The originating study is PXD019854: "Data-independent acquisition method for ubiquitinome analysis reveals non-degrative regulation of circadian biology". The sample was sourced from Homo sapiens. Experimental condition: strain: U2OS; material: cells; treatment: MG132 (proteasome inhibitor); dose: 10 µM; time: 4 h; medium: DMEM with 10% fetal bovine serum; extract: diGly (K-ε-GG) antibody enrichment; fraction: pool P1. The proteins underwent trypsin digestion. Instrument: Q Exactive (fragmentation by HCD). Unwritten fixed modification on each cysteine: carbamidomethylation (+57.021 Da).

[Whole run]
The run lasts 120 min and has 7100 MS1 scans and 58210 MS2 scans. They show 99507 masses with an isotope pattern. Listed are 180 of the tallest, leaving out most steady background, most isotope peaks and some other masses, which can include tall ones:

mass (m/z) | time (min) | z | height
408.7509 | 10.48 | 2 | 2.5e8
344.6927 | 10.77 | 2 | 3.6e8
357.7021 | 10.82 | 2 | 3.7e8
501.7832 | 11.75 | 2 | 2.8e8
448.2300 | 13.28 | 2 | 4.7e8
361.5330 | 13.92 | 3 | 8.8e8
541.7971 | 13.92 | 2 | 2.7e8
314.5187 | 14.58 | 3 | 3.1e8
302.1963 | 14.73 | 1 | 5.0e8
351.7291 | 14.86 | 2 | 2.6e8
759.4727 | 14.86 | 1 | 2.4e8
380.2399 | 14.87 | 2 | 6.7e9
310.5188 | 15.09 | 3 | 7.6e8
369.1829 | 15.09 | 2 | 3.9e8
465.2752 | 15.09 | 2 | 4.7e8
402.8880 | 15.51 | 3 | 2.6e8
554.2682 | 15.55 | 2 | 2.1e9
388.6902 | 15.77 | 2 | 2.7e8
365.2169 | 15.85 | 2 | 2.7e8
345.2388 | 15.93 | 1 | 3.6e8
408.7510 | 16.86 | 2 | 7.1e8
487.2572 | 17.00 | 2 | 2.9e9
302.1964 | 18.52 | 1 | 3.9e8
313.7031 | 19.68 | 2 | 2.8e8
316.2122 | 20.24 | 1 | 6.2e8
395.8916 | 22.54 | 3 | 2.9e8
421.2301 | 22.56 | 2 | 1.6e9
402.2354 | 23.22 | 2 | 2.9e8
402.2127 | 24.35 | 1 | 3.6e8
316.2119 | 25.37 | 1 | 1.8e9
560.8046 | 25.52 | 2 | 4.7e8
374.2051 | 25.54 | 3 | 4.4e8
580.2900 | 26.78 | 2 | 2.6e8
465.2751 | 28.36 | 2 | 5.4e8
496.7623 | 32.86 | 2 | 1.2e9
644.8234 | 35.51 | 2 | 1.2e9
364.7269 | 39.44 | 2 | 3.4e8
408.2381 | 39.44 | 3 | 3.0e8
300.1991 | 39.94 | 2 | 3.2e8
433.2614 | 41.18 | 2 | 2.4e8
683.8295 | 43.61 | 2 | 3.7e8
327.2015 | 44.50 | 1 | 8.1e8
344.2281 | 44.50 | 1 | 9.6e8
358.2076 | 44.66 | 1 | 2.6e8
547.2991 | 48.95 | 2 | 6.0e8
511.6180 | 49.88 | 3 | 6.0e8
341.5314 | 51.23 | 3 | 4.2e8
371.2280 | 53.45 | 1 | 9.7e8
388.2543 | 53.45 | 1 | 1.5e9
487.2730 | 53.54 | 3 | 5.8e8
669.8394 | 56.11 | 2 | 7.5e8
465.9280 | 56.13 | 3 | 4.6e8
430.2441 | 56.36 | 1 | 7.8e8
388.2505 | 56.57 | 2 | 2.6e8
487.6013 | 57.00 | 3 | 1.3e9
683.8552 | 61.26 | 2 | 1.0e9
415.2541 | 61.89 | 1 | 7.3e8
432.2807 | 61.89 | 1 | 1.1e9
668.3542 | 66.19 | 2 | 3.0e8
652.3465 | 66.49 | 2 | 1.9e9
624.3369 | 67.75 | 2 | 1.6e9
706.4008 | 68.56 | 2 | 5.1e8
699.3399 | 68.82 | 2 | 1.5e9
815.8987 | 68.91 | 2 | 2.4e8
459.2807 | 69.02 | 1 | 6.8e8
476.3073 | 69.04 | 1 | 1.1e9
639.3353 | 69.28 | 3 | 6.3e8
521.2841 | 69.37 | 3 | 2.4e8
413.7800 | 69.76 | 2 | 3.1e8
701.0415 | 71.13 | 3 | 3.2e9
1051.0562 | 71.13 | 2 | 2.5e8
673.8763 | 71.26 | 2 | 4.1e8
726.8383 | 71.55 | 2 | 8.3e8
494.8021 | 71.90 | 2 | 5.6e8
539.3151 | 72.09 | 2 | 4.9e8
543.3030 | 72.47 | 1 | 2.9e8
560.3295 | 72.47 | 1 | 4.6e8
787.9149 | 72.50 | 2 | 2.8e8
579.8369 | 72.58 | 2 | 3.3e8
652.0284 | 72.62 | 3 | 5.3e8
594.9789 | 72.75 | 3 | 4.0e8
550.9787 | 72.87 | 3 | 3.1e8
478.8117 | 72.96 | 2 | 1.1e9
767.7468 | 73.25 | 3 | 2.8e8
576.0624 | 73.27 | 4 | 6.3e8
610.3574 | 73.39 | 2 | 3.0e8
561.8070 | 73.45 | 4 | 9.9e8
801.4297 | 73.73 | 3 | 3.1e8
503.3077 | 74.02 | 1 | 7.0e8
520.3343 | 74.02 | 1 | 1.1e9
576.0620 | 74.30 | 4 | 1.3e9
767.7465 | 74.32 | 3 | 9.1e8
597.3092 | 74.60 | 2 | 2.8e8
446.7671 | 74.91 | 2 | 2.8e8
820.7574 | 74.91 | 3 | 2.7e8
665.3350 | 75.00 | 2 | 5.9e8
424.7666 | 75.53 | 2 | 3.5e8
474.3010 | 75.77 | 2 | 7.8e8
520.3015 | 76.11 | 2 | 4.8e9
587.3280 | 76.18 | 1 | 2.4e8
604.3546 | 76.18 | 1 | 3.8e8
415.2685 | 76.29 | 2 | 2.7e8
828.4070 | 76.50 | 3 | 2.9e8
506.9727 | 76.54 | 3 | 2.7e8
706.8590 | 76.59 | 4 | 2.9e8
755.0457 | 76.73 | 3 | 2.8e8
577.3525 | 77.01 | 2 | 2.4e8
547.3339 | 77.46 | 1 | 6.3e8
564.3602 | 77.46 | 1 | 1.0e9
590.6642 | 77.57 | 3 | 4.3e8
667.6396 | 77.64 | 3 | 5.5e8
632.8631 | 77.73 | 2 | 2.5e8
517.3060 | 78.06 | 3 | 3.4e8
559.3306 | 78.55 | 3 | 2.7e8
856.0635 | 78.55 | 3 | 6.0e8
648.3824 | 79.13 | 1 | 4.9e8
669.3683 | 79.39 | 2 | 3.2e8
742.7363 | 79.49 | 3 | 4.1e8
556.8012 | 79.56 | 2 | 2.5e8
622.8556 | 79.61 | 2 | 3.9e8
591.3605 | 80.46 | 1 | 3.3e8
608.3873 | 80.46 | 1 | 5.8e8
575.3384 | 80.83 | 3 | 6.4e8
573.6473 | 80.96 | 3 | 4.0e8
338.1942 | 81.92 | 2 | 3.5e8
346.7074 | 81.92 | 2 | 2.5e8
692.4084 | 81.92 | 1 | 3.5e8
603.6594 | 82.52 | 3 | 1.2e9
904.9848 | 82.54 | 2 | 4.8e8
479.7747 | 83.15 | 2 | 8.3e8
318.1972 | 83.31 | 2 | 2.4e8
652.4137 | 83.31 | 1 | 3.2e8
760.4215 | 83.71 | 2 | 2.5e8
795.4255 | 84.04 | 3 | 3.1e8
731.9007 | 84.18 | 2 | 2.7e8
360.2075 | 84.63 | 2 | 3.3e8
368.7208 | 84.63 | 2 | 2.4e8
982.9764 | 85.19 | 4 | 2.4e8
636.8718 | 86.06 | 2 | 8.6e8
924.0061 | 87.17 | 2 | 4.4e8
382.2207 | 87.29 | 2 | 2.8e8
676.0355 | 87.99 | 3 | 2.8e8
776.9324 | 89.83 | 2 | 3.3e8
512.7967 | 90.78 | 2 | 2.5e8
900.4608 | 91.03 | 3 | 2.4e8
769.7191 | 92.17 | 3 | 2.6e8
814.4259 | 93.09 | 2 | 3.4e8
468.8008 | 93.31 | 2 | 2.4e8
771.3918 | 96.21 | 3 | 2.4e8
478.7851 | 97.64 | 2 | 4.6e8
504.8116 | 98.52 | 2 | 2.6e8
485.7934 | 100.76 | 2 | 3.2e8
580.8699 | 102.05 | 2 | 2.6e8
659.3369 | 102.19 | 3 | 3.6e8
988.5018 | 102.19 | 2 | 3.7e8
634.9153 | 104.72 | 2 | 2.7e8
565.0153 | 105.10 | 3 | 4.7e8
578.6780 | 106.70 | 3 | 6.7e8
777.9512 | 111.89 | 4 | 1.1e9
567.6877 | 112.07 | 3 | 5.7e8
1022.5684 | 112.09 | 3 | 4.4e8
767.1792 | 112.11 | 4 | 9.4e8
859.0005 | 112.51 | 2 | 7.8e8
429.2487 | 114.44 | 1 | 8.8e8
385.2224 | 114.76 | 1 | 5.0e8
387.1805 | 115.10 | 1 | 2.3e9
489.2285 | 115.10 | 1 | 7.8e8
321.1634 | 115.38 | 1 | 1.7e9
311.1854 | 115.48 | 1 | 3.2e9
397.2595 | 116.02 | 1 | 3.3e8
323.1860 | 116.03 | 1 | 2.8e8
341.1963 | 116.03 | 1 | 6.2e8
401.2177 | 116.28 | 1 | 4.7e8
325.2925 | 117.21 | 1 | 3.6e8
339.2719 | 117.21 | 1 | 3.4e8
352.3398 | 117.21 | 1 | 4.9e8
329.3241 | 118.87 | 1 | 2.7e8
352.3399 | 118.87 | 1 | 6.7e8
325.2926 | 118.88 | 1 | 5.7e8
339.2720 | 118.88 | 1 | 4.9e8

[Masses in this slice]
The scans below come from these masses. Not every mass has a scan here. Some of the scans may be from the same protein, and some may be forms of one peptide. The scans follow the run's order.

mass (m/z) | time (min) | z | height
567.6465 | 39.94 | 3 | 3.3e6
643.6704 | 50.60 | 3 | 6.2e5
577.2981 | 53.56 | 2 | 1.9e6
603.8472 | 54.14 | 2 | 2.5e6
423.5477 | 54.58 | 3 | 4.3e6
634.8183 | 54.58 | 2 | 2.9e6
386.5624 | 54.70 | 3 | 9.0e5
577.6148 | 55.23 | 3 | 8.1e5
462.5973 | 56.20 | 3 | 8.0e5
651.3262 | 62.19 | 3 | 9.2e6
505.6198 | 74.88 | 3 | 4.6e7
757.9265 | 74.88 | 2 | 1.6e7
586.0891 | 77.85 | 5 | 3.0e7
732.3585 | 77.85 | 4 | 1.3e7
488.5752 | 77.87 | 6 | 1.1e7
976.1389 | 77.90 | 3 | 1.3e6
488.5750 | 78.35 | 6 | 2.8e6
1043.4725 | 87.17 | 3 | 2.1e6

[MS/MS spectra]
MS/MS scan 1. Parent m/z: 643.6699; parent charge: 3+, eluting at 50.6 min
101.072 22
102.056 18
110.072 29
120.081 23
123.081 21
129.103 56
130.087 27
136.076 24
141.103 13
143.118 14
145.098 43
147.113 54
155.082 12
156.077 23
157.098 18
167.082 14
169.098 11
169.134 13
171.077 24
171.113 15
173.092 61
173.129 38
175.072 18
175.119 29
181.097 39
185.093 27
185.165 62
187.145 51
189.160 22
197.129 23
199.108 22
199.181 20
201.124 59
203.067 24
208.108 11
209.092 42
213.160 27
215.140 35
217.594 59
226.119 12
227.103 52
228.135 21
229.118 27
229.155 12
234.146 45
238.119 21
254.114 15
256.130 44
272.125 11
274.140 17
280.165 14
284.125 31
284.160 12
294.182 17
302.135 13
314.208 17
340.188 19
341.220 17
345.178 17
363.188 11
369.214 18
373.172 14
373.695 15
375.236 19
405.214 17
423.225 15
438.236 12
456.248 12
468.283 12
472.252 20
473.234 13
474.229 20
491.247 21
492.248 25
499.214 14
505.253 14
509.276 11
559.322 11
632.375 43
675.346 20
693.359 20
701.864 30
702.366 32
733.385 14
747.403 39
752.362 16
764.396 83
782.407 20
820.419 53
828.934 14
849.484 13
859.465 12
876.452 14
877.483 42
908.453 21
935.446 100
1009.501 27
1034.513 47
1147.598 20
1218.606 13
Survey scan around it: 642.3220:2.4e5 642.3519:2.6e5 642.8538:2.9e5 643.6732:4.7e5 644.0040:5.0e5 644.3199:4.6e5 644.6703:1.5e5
Peak labels: 147.113 y1; 234.146 y2; 363.188 y3; 491.247 y4; 733.385 y5; 820.419 y6; 935.446 y7; 1034.513 y8; 1147.598 y9; 701.864 y12^2; 226.119 b2; 782.407 b8; 129.103 y1-H2O; 130.087 y1-NH3; 345.178 y3-H2O; 173.092 y3-H2O^2; 473.234 y4-H2O; 208.108 b2-H2O; 209.092 b2-NH3; 423.225 b4-NH3; 509.276 b5-H2O; 693.359 b7-H2O; 764.396 b8-H2O; 877.483 b9-H2O; 101.072 a1; 238.119 internal PSA-H2O; 254.114 internal SPS-H2O; 256.130 internal PSA; 272.125 internal SPS; 284.125 internal VDS-H2O; 302.135 internal VDS; 369.214 internal PSAL; 373.172 internal TSPS; 468.283 internal PSALV; 102.056 Imm-E; 702.366 y12^2 isotope
Sequence: QPLTSPSALVDSK(+114.04)QESK
Confidence in the match: 99%

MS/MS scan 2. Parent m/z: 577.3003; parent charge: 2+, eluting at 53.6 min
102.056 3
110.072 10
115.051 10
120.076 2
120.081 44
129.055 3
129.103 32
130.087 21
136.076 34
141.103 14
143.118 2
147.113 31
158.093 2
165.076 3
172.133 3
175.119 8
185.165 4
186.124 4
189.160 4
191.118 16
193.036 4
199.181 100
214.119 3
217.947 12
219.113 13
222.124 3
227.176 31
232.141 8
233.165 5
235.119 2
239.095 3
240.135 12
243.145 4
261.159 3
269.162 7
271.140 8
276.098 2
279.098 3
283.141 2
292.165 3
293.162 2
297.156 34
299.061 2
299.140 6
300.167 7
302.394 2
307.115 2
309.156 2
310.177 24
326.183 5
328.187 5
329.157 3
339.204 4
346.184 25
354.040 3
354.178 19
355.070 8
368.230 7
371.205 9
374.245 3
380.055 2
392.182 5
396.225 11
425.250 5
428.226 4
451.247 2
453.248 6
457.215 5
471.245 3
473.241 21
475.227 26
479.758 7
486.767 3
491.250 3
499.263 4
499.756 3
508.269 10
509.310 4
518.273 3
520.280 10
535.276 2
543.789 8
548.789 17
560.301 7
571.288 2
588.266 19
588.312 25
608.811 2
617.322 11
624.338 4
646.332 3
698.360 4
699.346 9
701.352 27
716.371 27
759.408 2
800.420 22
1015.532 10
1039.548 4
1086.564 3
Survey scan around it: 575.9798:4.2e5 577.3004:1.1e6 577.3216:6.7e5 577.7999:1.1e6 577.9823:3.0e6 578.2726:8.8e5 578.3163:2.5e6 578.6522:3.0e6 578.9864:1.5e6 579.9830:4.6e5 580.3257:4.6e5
Peak labels: 147.113 y1; 310.177 y2; 473.241 y3; 588.266 y4; 701.352 y5; 800.420 y6; 354.178 b2; 453.248 b3; 129.103 y1-H2O; 130.087 y1-NH3; 292.165 y2-H2O; 326.183 a2; 425.250 a3; 328.187 internal VLD; 392.182 internal LDY; 491.250 internal VLDY; 136.076 Imm-Y
Sequence: (-17.03)-QK(+114.04)VLDYYK
Confidence in the match: 99%

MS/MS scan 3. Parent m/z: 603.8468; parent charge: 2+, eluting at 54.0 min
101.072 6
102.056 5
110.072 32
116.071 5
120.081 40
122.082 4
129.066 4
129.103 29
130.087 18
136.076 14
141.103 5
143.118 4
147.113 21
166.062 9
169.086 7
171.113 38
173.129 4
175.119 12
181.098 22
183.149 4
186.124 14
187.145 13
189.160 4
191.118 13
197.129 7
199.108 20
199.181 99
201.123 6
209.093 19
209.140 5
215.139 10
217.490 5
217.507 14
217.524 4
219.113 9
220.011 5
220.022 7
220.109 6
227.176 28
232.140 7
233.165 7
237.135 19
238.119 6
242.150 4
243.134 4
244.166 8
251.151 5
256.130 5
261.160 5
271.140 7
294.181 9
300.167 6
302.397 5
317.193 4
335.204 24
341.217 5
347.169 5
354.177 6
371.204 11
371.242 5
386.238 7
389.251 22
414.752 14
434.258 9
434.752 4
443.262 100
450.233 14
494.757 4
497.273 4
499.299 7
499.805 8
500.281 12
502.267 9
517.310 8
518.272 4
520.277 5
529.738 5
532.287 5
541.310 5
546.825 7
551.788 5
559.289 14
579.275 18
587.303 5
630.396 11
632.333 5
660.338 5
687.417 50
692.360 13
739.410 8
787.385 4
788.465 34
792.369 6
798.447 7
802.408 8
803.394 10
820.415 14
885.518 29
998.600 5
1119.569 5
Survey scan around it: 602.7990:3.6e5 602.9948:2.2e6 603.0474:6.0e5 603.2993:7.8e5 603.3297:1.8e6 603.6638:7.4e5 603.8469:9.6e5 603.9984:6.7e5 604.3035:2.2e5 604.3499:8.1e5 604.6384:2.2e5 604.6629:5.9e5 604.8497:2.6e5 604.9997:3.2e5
Peak labels: 147.113 y1; 389.251 y2; 517.310 y3; 630.396 y4; 687.417 y5; 788.465 y6; 885.518 y7; 443.262 y7^2; 998.600 y8; 499.805 y8^2; 209.093 b2; 520.277 b5; 129.103 y1-H2O; 130.087 y1-NH3; 371.242 y2-H2O; 499.299 y3-H2O; 500.281 y3-NH3; 434.258 y7-H2O^2; 434.752 y7-NH3^2; 502.267 b5-H2O; 559.289 b6-H2O; 181.098 a2; 294.181 a3; 238.119 internal PTG-H2O; 256.130 internal PTG; 497.273 internal PTGLQ; 541.310 internal GLQK(+114.04); 739.410 internal PTGLQK(+114.04); 101.072 Imm-Q
Sequence: (-17.03)-QPLPTGLQK(+114.04)K
Confidence in the match: 99%

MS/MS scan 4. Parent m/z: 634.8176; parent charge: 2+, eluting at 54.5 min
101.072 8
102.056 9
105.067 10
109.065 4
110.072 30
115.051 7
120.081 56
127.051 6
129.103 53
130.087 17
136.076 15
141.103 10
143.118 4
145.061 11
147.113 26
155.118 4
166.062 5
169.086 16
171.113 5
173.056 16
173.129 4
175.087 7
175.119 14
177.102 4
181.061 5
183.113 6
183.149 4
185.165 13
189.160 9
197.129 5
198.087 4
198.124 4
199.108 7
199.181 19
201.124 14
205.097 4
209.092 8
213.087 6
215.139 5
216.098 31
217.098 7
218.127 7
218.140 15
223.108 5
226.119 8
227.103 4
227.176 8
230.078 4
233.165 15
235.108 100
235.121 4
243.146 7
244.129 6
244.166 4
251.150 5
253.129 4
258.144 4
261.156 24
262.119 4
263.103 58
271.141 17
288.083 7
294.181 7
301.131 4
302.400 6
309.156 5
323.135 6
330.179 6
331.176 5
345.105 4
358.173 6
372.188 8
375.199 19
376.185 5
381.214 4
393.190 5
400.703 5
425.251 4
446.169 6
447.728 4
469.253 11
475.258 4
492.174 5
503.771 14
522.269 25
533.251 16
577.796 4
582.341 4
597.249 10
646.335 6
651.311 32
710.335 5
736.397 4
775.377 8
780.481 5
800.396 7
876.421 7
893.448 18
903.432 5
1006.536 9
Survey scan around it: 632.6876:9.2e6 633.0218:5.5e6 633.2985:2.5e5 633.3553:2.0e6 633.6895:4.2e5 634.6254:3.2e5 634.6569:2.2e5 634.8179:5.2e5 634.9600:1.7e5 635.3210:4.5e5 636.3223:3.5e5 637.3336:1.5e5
Peak labels: 147.113 y1; 261.156 y2; 375.199 y3; 522.269 y4; 651.311 y5; 893.448 y6; 1006.536 y7; 503.771 y7^2; 263.103 b2; 376.185 b3; 129.103 y1-H2O; 130.087 y1-NH3; 243.146 y2-H2O; 244.129 y2-NH3; 876.421 b6-H2O; 235.108 a2; 102.056 Imm-E; 120.081 Imm-F
Sequence: DFLK(+114.04)EFNNK
Confidence in the match: 99%

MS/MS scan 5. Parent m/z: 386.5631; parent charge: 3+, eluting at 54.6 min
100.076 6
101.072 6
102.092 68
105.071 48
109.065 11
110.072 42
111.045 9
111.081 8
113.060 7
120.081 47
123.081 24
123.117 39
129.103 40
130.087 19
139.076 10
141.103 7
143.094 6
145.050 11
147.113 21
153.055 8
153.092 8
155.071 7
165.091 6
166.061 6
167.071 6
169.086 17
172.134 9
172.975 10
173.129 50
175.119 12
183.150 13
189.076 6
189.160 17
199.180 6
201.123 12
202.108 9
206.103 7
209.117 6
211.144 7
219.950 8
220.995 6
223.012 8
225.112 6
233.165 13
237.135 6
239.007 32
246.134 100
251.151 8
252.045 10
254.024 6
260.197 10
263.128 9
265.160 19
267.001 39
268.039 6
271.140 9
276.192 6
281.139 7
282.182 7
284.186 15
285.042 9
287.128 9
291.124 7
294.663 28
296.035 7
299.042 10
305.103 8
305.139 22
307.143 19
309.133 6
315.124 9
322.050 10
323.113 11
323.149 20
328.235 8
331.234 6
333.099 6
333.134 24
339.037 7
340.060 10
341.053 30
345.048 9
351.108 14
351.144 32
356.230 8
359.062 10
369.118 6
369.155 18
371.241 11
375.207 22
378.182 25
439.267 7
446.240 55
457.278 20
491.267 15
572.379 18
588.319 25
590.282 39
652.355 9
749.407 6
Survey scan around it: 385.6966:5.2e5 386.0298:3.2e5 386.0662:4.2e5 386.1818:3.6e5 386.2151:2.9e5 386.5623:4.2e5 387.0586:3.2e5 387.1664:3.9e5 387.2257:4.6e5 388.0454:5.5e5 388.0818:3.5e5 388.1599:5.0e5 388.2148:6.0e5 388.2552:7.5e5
Peak labels: 147.113 y1; 307.143 y2; 378.182 y3; 491.267 y4; 246.134 y4^2; 588.319 y5; 294.663 y5^2; 356.230 b2; 457.278 b3; 129.103 y1-H2O; 130.087 y1-NH3; 439.267 b3-H2O; 328.235 a2
Sequence: K(+114.04)ITIPLACK
Confidence in the match: 99%

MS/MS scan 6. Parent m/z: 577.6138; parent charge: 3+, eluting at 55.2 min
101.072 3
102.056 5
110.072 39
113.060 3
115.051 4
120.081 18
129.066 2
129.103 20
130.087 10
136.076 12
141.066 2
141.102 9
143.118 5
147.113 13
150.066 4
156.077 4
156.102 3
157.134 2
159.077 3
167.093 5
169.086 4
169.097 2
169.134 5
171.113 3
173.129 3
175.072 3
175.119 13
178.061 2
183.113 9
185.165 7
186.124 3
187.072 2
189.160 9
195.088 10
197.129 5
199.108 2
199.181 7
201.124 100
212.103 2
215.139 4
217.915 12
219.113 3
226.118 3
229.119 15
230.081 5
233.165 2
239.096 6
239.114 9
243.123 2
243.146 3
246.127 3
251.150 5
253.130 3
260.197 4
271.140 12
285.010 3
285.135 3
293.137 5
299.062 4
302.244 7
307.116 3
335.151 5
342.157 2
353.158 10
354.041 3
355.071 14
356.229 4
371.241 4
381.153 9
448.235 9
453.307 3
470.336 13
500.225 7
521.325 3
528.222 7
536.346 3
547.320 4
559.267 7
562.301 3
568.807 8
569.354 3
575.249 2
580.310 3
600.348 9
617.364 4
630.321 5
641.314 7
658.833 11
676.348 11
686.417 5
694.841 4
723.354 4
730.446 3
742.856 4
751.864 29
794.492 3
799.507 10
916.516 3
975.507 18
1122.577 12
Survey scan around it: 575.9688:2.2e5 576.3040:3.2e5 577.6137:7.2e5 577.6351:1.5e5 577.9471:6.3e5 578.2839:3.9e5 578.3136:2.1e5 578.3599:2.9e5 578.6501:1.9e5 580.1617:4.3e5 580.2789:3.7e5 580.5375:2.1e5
Peak labels: 175.119 y1; 335.151 y2; 448.235 y3; 676.348 y5; 975.507 y7; 1122.577 y8; 630.321 y9^2; 658.833 y10^2; 723.354 y11^2; 751.864 y12^2; 229.119 b2; 559.267 y4-H2O; 742.856 y12-H2O^2; 201.124 a2; 143.118 internal LG-CO; 159.077 internal GE-CO; 167.093 internal GH-CO; 171.113 internal LG; 187.072 internal GE; 195.088 internal GH; 285.135 internal HF; 342.157 internal GHF; 381.153 internal GEGH; 102.056 Imm-E; 110.072 Imm-H; 120.081 Imm-F
Sequence: DLGEGHFGK(+114.04)VELCR
Confidence in the match: 99%

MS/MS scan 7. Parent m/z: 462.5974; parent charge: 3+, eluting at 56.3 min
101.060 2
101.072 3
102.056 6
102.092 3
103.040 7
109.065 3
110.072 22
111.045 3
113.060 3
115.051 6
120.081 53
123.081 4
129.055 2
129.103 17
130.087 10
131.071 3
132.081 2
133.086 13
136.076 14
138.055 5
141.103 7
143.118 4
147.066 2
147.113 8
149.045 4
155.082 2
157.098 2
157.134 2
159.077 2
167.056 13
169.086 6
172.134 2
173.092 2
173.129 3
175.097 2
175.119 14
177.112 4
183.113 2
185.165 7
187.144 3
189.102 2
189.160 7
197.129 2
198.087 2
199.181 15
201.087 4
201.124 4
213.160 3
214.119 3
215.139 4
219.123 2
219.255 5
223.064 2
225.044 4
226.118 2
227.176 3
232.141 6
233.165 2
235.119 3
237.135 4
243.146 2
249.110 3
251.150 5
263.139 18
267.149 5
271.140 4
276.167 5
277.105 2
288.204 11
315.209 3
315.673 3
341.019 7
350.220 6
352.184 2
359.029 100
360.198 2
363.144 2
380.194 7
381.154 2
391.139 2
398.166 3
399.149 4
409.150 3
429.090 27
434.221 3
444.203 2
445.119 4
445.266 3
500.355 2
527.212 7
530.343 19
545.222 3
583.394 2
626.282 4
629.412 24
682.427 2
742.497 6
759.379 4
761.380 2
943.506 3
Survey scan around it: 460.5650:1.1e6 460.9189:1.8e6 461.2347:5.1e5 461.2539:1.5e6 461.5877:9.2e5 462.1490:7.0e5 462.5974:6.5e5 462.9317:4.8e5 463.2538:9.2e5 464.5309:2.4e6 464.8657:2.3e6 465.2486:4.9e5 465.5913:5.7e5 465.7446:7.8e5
Peak labels: 175.119 y1; 288.204 y2; 530.343 y3; 629.412 y4; 315.209 y4^2; 742.497 y5; 545.222 b5; 198.087 b2-H2O; 398.166 b4-H2O; 399.149 b4-NH3; 527.212 b5-H2O; 626.282 b6-H2O; 101.072 a1; 102.056 Imm-E
Sequence: QSAEEVIVK(+114.04)LR
Confidence in the match: 95%

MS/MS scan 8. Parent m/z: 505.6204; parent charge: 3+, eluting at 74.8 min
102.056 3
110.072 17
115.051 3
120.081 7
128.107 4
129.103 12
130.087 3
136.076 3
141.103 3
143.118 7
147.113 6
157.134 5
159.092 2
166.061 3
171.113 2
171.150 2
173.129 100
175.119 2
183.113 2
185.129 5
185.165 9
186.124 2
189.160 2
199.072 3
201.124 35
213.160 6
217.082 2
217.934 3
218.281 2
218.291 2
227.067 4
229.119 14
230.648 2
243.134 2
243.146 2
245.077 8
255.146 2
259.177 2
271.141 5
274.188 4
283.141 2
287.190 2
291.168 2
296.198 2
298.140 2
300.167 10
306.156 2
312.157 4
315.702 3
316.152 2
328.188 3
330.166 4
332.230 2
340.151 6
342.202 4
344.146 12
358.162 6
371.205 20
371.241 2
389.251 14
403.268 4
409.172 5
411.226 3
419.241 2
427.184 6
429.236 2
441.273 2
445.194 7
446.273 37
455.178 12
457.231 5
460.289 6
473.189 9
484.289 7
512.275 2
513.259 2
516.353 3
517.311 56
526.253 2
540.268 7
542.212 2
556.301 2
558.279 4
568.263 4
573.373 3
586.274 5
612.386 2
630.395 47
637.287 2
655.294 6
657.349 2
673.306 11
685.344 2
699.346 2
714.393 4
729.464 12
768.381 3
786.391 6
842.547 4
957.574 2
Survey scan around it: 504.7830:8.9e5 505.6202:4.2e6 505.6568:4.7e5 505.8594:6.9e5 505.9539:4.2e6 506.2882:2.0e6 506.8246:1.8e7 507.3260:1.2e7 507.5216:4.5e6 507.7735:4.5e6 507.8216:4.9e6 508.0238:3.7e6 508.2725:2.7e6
Peak labels: 147.113 y1; 389.251 y2; 446.273 y3; 517.311 y4; 630.395 y5; 315.702 y5^2; 729.464 y6; 842.547 y7; 957.574 y8; 201.124 b2; 330.166 b3; 445.194 b4; 558.279 b5; 673.306 b6; 786.391 b7; 129.103 y1-H2O; 130.087 y1-NH3; 371.241 y2-H2O; 183.113 b2-H2O; 312.157 b3-H2O; 427.184 b4-H2O; 540.268 b5-H2O; 655.294 b6-H2O; 768.381 b7-H2O; 173.129 a2; 157.134 internal IA-CO; 185.129 internal IA; 185.165 internal LV-CO; 213.160 internal LV; 217.082 internal ED-CO; 227.067 internal ED-H2O; 229.119 internal DL; 243.134 internal LE; 245.077 internal ED; 300.167 internal GK(+114.04); 328.188 internal DLV; 340.151 internal LED-H2O; 342.202 internal LDL; 344.146 internal DLD; 358.162 internal LED; 371.205 internal AGK(+114.04); 441.273 internal LDLV; 457.231 internal DLDL; 473.189 internal EDLD; 484.289 internal IAGK(+114.04); 102.056 Imm-E
Sequence: SLEDLDLVIAGK(+114.04)K
Confidence in the match: 99%

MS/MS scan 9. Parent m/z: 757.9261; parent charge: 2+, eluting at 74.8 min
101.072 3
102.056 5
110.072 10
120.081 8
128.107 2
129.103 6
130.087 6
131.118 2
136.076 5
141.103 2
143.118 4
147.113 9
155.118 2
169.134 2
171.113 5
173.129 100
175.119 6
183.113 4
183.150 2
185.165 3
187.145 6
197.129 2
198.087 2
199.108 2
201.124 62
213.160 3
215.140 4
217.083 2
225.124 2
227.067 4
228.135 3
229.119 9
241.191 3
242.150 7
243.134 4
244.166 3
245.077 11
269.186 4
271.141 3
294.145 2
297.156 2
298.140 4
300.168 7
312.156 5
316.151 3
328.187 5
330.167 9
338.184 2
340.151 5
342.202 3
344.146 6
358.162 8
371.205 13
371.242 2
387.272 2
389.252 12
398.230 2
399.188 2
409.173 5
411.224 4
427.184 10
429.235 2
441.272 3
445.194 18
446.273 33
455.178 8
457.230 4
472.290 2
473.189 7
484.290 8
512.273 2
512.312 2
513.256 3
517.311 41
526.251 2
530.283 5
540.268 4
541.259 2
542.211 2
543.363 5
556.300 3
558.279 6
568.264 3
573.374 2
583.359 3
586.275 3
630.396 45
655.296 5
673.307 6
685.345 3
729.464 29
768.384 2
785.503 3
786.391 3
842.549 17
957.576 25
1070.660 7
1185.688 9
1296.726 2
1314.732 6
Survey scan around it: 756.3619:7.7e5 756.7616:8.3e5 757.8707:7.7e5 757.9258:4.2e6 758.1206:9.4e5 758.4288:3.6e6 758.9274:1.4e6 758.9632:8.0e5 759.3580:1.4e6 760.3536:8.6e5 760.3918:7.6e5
The same neutral mass as scan 8, at another charge and at about the same time. The peaks in common include that scan's y1, y2, y3, y4, y5, y6, y7 and y8.
Peak labels: 147.113 y1; 389.252 y2; 446.273 y3; 517.311 y4; 630.396 y5; 729.464 y6; 842.549 y7; 957.576 y8; 1070.660 y9; 1185.688 y10; 1314.732 y11; 201.124 b2; 330.167 b3; 445.194 b4; 558.279 b5; 673.307 b6; 786.391 b7; 129.103 y1-H2O; 130.087 y1-NH3; 371.242 y2-H2O; 1296.726 y11-H2O; 183.113 b2-H2O; 312.156 b3-H2O; 427.184 b4-H2O; 540.268 b5-H2O; 655.296 b6-H2O; 768.384 b7-H2O; 173.129 a2; 530.283 a5; 185.165 internal LV-CO; 213.160 internal LV; 215.140 internal LE-CO; 217.083 internal ED-CO; 225.124 internal LE-H2O; 227.067 internal ED-H2O; 229.119 internal DL; 242.150 internal IAG; 243.134 internal LE; 245.077 internal ED; 300.168 internal GK(+114.04); 328.187 internal DLV; 340.151 internal LED-H2O; 342.202 internal LDL; 344.146 internal DLD; 358.162 internal LED; 371.205 internal AGK(+114.04); 441.272 internal LDLV; 457.230 internal DLDL; 473.189 internal EDLD; 484.290 internal IAGK(+114.04); 102.056 Imm-E
Sequence: SLEDLDLVIAGK(+114.04)K
Confidence in the match: 99%

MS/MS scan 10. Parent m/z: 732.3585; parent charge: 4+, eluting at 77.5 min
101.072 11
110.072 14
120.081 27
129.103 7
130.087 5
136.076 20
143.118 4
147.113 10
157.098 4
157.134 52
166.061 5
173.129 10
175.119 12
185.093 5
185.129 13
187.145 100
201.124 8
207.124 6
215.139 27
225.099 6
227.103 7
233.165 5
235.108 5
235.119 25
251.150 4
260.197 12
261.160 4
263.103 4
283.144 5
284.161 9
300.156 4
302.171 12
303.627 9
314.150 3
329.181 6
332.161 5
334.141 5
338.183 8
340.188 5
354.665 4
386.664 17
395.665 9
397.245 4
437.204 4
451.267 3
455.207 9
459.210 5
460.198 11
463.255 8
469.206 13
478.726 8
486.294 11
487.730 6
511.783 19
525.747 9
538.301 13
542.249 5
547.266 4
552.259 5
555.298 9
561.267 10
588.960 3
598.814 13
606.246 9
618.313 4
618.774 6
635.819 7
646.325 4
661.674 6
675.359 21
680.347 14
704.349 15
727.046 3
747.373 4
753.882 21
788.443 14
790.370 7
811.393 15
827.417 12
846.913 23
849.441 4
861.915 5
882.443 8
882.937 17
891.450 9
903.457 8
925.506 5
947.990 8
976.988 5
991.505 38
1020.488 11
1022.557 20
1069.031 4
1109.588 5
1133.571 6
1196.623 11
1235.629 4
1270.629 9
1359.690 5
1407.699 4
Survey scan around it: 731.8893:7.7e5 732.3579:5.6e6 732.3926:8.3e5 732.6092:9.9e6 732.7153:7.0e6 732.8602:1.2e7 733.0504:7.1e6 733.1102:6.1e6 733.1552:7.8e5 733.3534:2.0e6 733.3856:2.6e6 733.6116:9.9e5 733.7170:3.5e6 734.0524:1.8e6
Peak labels: 175.119 y1; 338.183 y2; 451.267 y3; 538.301 y4; 675.359 y5; 788.443 y6; 925.506 y7; 463.255 y7^2; 1022.557 y8; 511.783 y8^2; 1109.588 y9; 555.298 y9^2; 1196.623 y10; 598.814 y10^2; 1359.690 y11; 680.347 y11^2; 753.882 y12^2; 811.393 y13^2; 846.913 y14^2; 903.457 y15^2; 976.988 y16^2; 1069.031 y18^2; 185.129 b2; 790.370 b7; 487.730 b9^2; 561.267 b10^2; 329.181 y5-H2O^2; 478.726 b9-H2O^2; 552.259 b10-H2O^2; 157.134 a2; 157.098 internal PS-CO; 173.129 internal SL-CO; 185.093 internal PS; 201.124 internal SL; 207.124 internal PH-CO; 225.099 internal HS; 233.165 internal FL-CO; 235.108 internal SF; 235.119 internal PH; 251.150 internal HL; 261.160 internal FL; 263.103 internal DF; 300.156 internal LAD; 314.150 internal PSF-H2O; 332.161 internal PSF; 334.141 internal ADF; 459.210 internal PHSH; 606.246 internal PHSHM(+15.99); 110.072 Imm-H; 120.081 Imm-F; 136.076 Imm-Y
Sequence: ALPHSHM(+15.99)PSFLADFYSSPHLHSLYR
Confidence in the match: 99%
Another precursor seems to contribute: TLSLQFVHHICITCPEIK (3+, m/z 732.72): 147.113 y1; 215.139 b2; 260.197 y2; 302.171 b3; 486.294 y4; 646.325 y5; 747.373 y6; 1020.488 y8; 1133.571 y9; 1270.629 y10; 1407.699 y11

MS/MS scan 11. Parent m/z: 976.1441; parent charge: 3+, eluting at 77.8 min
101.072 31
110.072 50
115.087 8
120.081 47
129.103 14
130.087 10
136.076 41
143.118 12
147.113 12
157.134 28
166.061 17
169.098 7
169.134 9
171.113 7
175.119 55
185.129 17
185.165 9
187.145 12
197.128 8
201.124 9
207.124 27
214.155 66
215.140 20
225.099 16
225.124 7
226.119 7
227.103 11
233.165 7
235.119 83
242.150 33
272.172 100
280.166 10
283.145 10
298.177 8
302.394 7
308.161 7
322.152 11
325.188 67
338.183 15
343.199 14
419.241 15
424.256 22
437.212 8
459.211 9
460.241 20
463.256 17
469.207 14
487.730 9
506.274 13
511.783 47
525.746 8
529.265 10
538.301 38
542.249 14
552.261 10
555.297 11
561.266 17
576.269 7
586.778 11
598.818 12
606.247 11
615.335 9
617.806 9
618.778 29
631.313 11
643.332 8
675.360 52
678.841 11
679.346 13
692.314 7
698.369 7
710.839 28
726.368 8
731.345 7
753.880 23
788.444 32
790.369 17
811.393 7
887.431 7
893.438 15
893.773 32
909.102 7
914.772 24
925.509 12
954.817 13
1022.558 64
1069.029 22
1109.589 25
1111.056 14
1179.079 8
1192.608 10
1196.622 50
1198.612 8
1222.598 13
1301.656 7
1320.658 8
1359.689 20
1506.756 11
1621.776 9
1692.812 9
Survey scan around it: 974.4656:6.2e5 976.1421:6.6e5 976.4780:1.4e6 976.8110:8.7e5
Same neutral mass as scan 10, at another charge and at about the same time. Recurring here: scan 10's y9, y9^2, y10, y10^2, y11, y12^2, y13^2 and y18^2.
Peak labels: 175.119 y1; 338.183 y2; 538.301 y4; 675.360 y5; 788.444 y6; 925.509 y7; 463.256 y7^2; 1022.558 y8; 511.783 y8^2; 1109.589 y9; 555.297 y9^2; 1196.622 y10; 598.818 y10^2; 1359.689 y11; 1506.756 y12; 753.880 y12^2; 1621.776 y13; 811.393 y13^2; 1692.812 y14; 1069.029 y18^2; 914.772 y23^3; 185.129 b2; 419.241 b4; 506.274 b5; 643.332 b6; 790.369 b7; 487.730 b9^2; 561.266 b10^2; 617.806 b11^2; 710.839 b13^2; 726.368 b7-CH4SO; 552.261 b10-H2O^2; 157.134 a2; 615.335 a6; 954.817 precursor-CH4SO^3; 201.124 internal SL; 207.124 internal PH-CO; 225.099 internal HS; 235.119 internal PH; 322.152 internal PHS; 459.211 internal PHSH; 606.247 internal PHSHM(+15.99); 631.313 internal PSFLAD; 110.072 Imm-H; 120.081 Imm-F; 136.076 Imm-Y
Sequence: ALPHSHM(+15.99)PSFLADFYSSPHLHSLYR
Confidence in the match: 99%

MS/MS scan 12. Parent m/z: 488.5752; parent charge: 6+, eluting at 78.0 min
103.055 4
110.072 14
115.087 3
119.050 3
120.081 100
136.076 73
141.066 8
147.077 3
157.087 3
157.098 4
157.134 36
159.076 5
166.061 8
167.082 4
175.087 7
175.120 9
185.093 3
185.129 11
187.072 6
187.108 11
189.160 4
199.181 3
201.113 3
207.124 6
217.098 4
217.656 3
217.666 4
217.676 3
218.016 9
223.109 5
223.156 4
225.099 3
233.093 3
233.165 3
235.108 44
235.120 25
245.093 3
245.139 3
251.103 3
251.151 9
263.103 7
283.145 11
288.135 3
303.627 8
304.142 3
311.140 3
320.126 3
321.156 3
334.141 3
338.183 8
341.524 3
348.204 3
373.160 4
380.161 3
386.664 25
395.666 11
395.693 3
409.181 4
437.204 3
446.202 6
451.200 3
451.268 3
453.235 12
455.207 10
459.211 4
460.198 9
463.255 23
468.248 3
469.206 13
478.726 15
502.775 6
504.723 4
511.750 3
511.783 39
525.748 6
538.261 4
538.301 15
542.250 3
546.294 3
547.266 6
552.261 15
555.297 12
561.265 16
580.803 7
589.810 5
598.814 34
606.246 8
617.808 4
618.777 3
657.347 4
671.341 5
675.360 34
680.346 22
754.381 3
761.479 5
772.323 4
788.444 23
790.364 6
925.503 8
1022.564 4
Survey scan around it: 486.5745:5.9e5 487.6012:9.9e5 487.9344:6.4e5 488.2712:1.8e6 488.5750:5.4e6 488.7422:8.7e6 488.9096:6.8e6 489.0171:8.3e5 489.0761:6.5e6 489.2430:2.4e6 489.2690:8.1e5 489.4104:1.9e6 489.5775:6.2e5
Same neutral mass as scan 10, in a different charge state. The peaks in common include that scan's y6, y7, y7^2, y8, y8^2, y9^2, y10^2 and y11^2.
Peak labels: 175.120 y1; 338.183 y2; 451.268 y3; 538.301 y4; 675.360 y5; 788.444 y6; 925.503 y7; 463.255 y7^2; 1022.564 y8; 511.783 y8^2; 341.524 y8^3; 555.297 y9^2; 598.814 y10^2; 680.346 y11^2; 185.129 b2; 790.364 b7; 561.265 b10^2; 617.808 b11^2; 321.156 y2-NH3; 657.347 y5-H2O; 502.775 y8-H2O^2; 546.294 y9-H2O^2; 589.810 y10-H2O^2; 671.341 y11-H2O^2; 478.726 b9-H2O^2; 552.261 b10-H2O^2; 157.134 a2; 157.098 internal PS-CO; 159.076 internal AD-CO; 167.082 internal PS-H2O; 185.093 internal PS; 187.072 internal AD; 207.124 internal PH-CO; 217.098 internal SF-H2O; 223.109 internal YS-CO; 223.156 internal HL-CO; 225.099 internal HS; 233.093 internal YS-H2O; 235.108 internal SF; 235.120 internal PH; 251.103 internal YS; 251.151 internal HL; 263.103 internal DF; 283.145 internal FY-CO; 311.140 internal FY; 334.141 internal ADF; 348.204 internal LPH; 459.211 internal PHSH; 606.246 internal PHSHM(+15.99); 110.072 Imm-H; 120.081 Imm-F; 136.076 Imm-Y
Sequence: ALPHSHM(+15.99)PSFLADFYSSPHLHSLYR
Confidence in the match: 99%

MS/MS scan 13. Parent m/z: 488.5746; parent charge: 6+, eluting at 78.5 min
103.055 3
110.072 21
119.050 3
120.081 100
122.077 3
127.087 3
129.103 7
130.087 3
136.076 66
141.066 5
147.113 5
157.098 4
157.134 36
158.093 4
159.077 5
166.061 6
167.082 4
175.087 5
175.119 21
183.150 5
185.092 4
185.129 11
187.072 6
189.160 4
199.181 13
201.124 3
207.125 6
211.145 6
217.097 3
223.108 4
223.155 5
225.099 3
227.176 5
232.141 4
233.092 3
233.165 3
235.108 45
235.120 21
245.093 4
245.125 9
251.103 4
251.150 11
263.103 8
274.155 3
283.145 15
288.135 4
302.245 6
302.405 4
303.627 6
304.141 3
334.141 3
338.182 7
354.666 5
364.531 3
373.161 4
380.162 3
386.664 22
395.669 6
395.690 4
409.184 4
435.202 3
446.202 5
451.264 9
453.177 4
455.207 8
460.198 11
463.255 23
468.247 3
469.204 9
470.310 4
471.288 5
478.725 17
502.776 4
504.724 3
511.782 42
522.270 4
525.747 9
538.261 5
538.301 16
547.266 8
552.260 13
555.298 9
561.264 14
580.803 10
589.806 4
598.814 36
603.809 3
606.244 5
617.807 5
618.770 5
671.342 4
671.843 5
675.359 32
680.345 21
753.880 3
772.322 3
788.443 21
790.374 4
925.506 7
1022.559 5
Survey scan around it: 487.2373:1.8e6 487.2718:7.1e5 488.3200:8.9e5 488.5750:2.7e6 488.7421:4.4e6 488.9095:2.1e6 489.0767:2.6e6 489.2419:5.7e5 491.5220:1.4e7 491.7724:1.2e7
Same neutral mass as scan 10, at another charge. Recurring here: scan 10's y7, y7^2, y8, y8^2, y9^2, y10^2, y11^2 and y12^2.
Peak labels: 175.119 y1; 338.182 y2; 451.264 y3; 538.301 y4; 675.359 y5; 788.443 y6; 925.506 y7; 463.255 y7^2; 1022.559 y8; 511.782 y8^2; 555.298 y9^2; 598.814 y10^2; 680.345 y11^2; 753.880 y12^2; 185.129 b2; 790.374 b7; 395.690 b7^2; 561.264 b10^2; 617.807 b11^2; 158.093 y1-NH3; 502.776 y8-H2O^2; 589.806 y10-H2O^2; 671.342 y11-H2O^2; 478.725 b9-H2O^2; 552.260 b10-H2O^2; 157.134 a2; 157.098 internal PS-CO; 159.077 internal AD-CO; 167.082 internal PS-H2O; 183.150 internal LP-CO; 185.092 internal PS; 187.072 internal AD; 201.124 internal SL; 207.125 internal PH-CO; 211.145 internal LP; 217.097 internal SF-H2O; 223.108 internal YS-CO; 223.155 internal HL-CO; 225.099 internal HS; 233.092 internal YS-H2O; 235.108 internal SF; 235.120 internal PH; 251.103 internal YS; 251.150 internal HL; 263.103 internal DF; 334.141 internal ADF; 409.184 internal SSPH; 606.244 internal PHSHM(+15.99); 110.072 Imm-H; 120.081 Imm-F; 136.076 Imm-Y; 671.843 y11-H2O^2 isotope
Sequence: ALPHSHM(+15.99)PSFLADFYSSPHLHSLYR
Confidence in the match: 99%

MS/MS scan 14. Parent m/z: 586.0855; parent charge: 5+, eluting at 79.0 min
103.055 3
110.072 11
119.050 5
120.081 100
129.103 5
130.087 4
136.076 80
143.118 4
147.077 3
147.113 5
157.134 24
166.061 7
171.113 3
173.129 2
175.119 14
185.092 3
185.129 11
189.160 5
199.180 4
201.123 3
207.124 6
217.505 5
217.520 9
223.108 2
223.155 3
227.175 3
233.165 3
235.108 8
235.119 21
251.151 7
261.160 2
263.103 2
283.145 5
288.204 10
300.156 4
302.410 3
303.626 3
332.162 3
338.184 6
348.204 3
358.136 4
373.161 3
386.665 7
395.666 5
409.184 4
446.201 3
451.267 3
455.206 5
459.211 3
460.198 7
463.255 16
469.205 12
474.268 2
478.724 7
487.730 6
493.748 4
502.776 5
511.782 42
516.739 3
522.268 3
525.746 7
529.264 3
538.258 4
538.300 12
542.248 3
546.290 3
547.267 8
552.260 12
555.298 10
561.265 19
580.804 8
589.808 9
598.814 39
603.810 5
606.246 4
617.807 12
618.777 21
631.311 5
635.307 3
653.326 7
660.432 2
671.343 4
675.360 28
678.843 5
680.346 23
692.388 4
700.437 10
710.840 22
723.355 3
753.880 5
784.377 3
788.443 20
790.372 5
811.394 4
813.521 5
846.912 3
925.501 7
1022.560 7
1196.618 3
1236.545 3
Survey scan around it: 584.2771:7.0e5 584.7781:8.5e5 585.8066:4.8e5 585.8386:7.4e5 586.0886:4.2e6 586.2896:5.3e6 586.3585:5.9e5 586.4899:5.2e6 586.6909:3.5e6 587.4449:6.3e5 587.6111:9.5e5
The same neutral mass as scan 13, in a different charge state and at about the same time. Recurring here: scan 13's y7, y7^2, y8, y8^2, y9^2, y10^2, y11^2 and y12^2.
Peak labels: 175.119 y1; 338.184 y2; 451.267 y3; 538.300 y4; 675.360 y5; 788.443 y6; 925.501 y7; 463.255 y7^2; 1022.560 y8; 511.782 y8^2; 555.298 y9^2; 1196.618 y10; 598.814 y10^2; 680.346 y11^2; 753.880 y12^2; 811.394 y13^2; 846.912 y14^2; 185.129 b2; 790.372 b7; 487.730 b9^2; 561.265 b10^2; 617.807 b11^2; 653.326 b12^2; 710.840 b13^2; 784.377 b14^2; 502.776 y8-H2O^2; 546.290 y9-H2O^2; 589.808 y10-H2O^2; 671.343 y11-H2O^2; 478.724 b9-H2O^2; 552.260 b10-H2O^2; 157.134 a2; 173.129 internal SL-CO; 185.092 internal PS; 201.123 internal SL; 207.124 internal PH-CO; 223.155 internal HL-CO; 233.165 internal FL-CO; 235.108 internal SF; 235.119 internal PH; 251.151 internal HL; 261.160 internal FL; 263.103 internal DF; 300.156 internal LAD; 332.162 internal PSF; 348.204 internal LPH; 409.184 internal SSPH; 459.211 internal PHSH; 606.246 internal PHSHM(+15.99); 631.311 internal PSFLAD; 110.072 Imm-H; 120.081 Imm-F; 136.076 Imm-Y
Sequence: ALPHSHM(+15.99)PSFLADFYSSPHLHSLYR
Confidence in the match: 90%

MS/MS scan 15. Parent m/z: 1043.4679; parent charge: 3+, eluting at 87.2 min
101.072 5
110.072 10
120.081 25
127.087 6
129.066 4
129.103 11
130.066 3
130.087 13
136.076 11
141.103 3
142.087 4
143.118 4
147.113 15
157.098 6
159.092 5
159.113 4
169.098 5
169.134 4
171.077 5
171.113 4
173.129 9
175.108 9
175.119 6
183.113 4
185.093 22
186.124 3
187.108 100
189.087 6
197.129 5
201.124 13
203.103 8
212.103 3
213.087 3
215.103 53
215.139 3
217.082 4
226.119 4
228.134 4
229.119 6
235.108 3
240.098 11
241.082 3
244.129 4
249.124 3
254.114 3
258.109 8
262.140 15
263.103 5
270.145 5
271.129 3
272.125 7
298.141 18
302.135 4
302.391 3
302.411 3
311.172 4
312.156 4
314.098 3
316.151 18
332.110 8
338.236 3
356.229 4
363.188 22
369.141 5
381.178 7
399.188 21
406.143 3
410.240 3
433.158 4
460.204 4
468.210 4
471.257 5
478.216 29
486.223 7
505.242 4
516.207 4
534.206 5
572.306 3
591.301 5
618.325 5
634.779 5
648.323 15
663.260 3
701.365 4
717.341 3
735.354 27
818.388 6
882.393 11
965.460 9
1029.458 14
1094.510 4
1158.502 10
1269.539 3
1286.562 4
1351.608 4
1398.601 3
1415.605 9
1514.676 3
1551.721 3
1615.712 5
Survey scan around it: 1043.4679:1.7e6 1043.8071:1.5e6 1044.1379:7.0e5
Peak labels: 147.113 y1; 262.140 y2; 363.188 y3; 478.216 y4; 591.301 y5; 648.323 y6; 735.354 y7; 882.393 y8; 1029.458 y9; 1158.502 y10; 1286.562 y11; 1415.605 y12; 1514.676 y13; 1615.712 y14; 215.103 b2; 316.151 b3; 129.103 y1-H2O; 130.087 y1-NH3; 244.129 y2-H2O; 460.204 y4-H2O; 717.341 y7-H2O; 818.388 y8-CH4SO; 965.460 y9-CH4SO; 1094.510 y10-CH4SO; 1269.539 y11-NH3; 634.779 y11-H2O^2; 1351.608 y12-CH4SO; 1551.721 y14-CH4SO; 298.141 b3-H2O; 399.188 b4-H2O; 486.223 b5-H2O; 187.108 a2; 143.118 internal GI-CO; 171.077 internal TS-H2O; 171.113 internal GI; 173.129 internal VT-CO; 175.108 internal TT-CO; 183.113 internal VT-H2O; 185.093 internal TT-H2O; 189.087 internal TS; 197.129 internal LT-H2O; 201.124 internal VT; 203.103 internal TT; 215.139 internal LT; 217.082 internal SE; 229.119 internal VE; 235.108 internal DF-CO; 240.098 internal EQ-H2O; 258.109 internal EQ; 263.103 internal DF; 314.098 internal SED-H2O; 332.110 internal SED; 356.229 internal K(+114.04)L; 433.158 internal TSED; 471.257 internal DK(+114.04)L; 505.242 internal FDK(+114.04); 572.306 internal DK(+114.04)LT; 618.325 internal FDK(+114.04)L; 101.072 Imm-Q; 120.081 Imm-F
Sequence: DVTTSEDFFDK(+114.04)LTVEQEFM(+15.99)SGIDTDK via the M+1 peak
Confidence in the match: 99%

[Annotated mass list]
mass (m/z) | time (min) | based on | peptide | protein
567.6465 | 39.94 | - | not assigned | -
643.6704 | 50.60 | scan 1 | QPLTSPSALVDSK(+114.04)QESK | ARID5B
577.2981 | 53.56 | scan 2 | (-17.03)-QK(+114.04)VLDYYK | VPS33A
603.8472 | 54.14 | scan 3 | (-17.03)-QPLPTGLQK(+114.04)K | VPS33A
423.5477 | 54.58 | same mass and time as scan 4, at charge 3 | DFLK(+114.04)EFNNK | JAK1
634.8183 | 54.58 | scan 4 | DFLK(+114.04)EFNNK | JAK1
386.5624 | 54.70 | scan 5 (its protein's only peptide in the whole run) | K(+114.04)ITIPLACK | SGPP1 (rests on one peptide)
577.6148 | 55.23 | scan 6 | DLGEGHFGK(+114.04)VELCR | JAK1
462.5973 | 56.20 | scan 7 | QSAEEVIVK(+114.04)LR | USP19
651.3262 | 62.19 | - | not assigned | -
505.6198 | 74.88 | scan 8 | SLEDLDLVIAGK(+114.04)K | ARID5B
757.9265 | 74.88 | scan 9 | SLEDLDLVIAGK(+114.04)K | ARID5B
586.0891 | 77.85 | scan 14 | ALPHSHM(+15.99)PSFLADFYSSPHLHSLYR | ARID5B
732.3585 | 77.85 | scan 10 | ALPHSHM(+15.99)PSFLADFYSSPHLHSLYR | ARID5B
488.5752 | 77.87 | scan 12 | ALPHSHM(+15.99)PSFLADFYSSPHLHSLYR | ARID5B
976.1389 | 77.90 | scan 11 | ALPHSHM(+15.99)PSFLADFYSSPHLHSLYR | ARID5B
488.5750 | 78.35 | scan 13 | ALPHSHM(+15.99)PSFLADFYSSPHLHSLYR | ARID5B
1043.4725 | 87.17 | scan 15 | DVTTSEDFFDK(+114.04)LTVEQEFM(+15.99)SGIDTDK via the M+1 peak | VPS33A

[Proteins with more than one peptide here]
- Scans 1, 8, 9, 10, 11, 12, 13 and 14: 3 peptides of AT-rich interactive domain-containing protein 5B (ARID5B, Q14865). These scans cover residues 562-578, 818-842 and 1015-1027 of its 1188 residues.
- Scans 2, 3 and 15: 3 peptides of Vacuolar protein sorting-associated protein 33A (VPS33A, Q96AX1). These scans cover residues 363-388, 422-429 and 527-536 of its 596 residues.
- Scans 4 and 6: 2 peptides of Tyrosine-protein kinase JAK1 (JAK1, P23458). These scans cover residues 246-254 and 880-893 of its 1154 residues.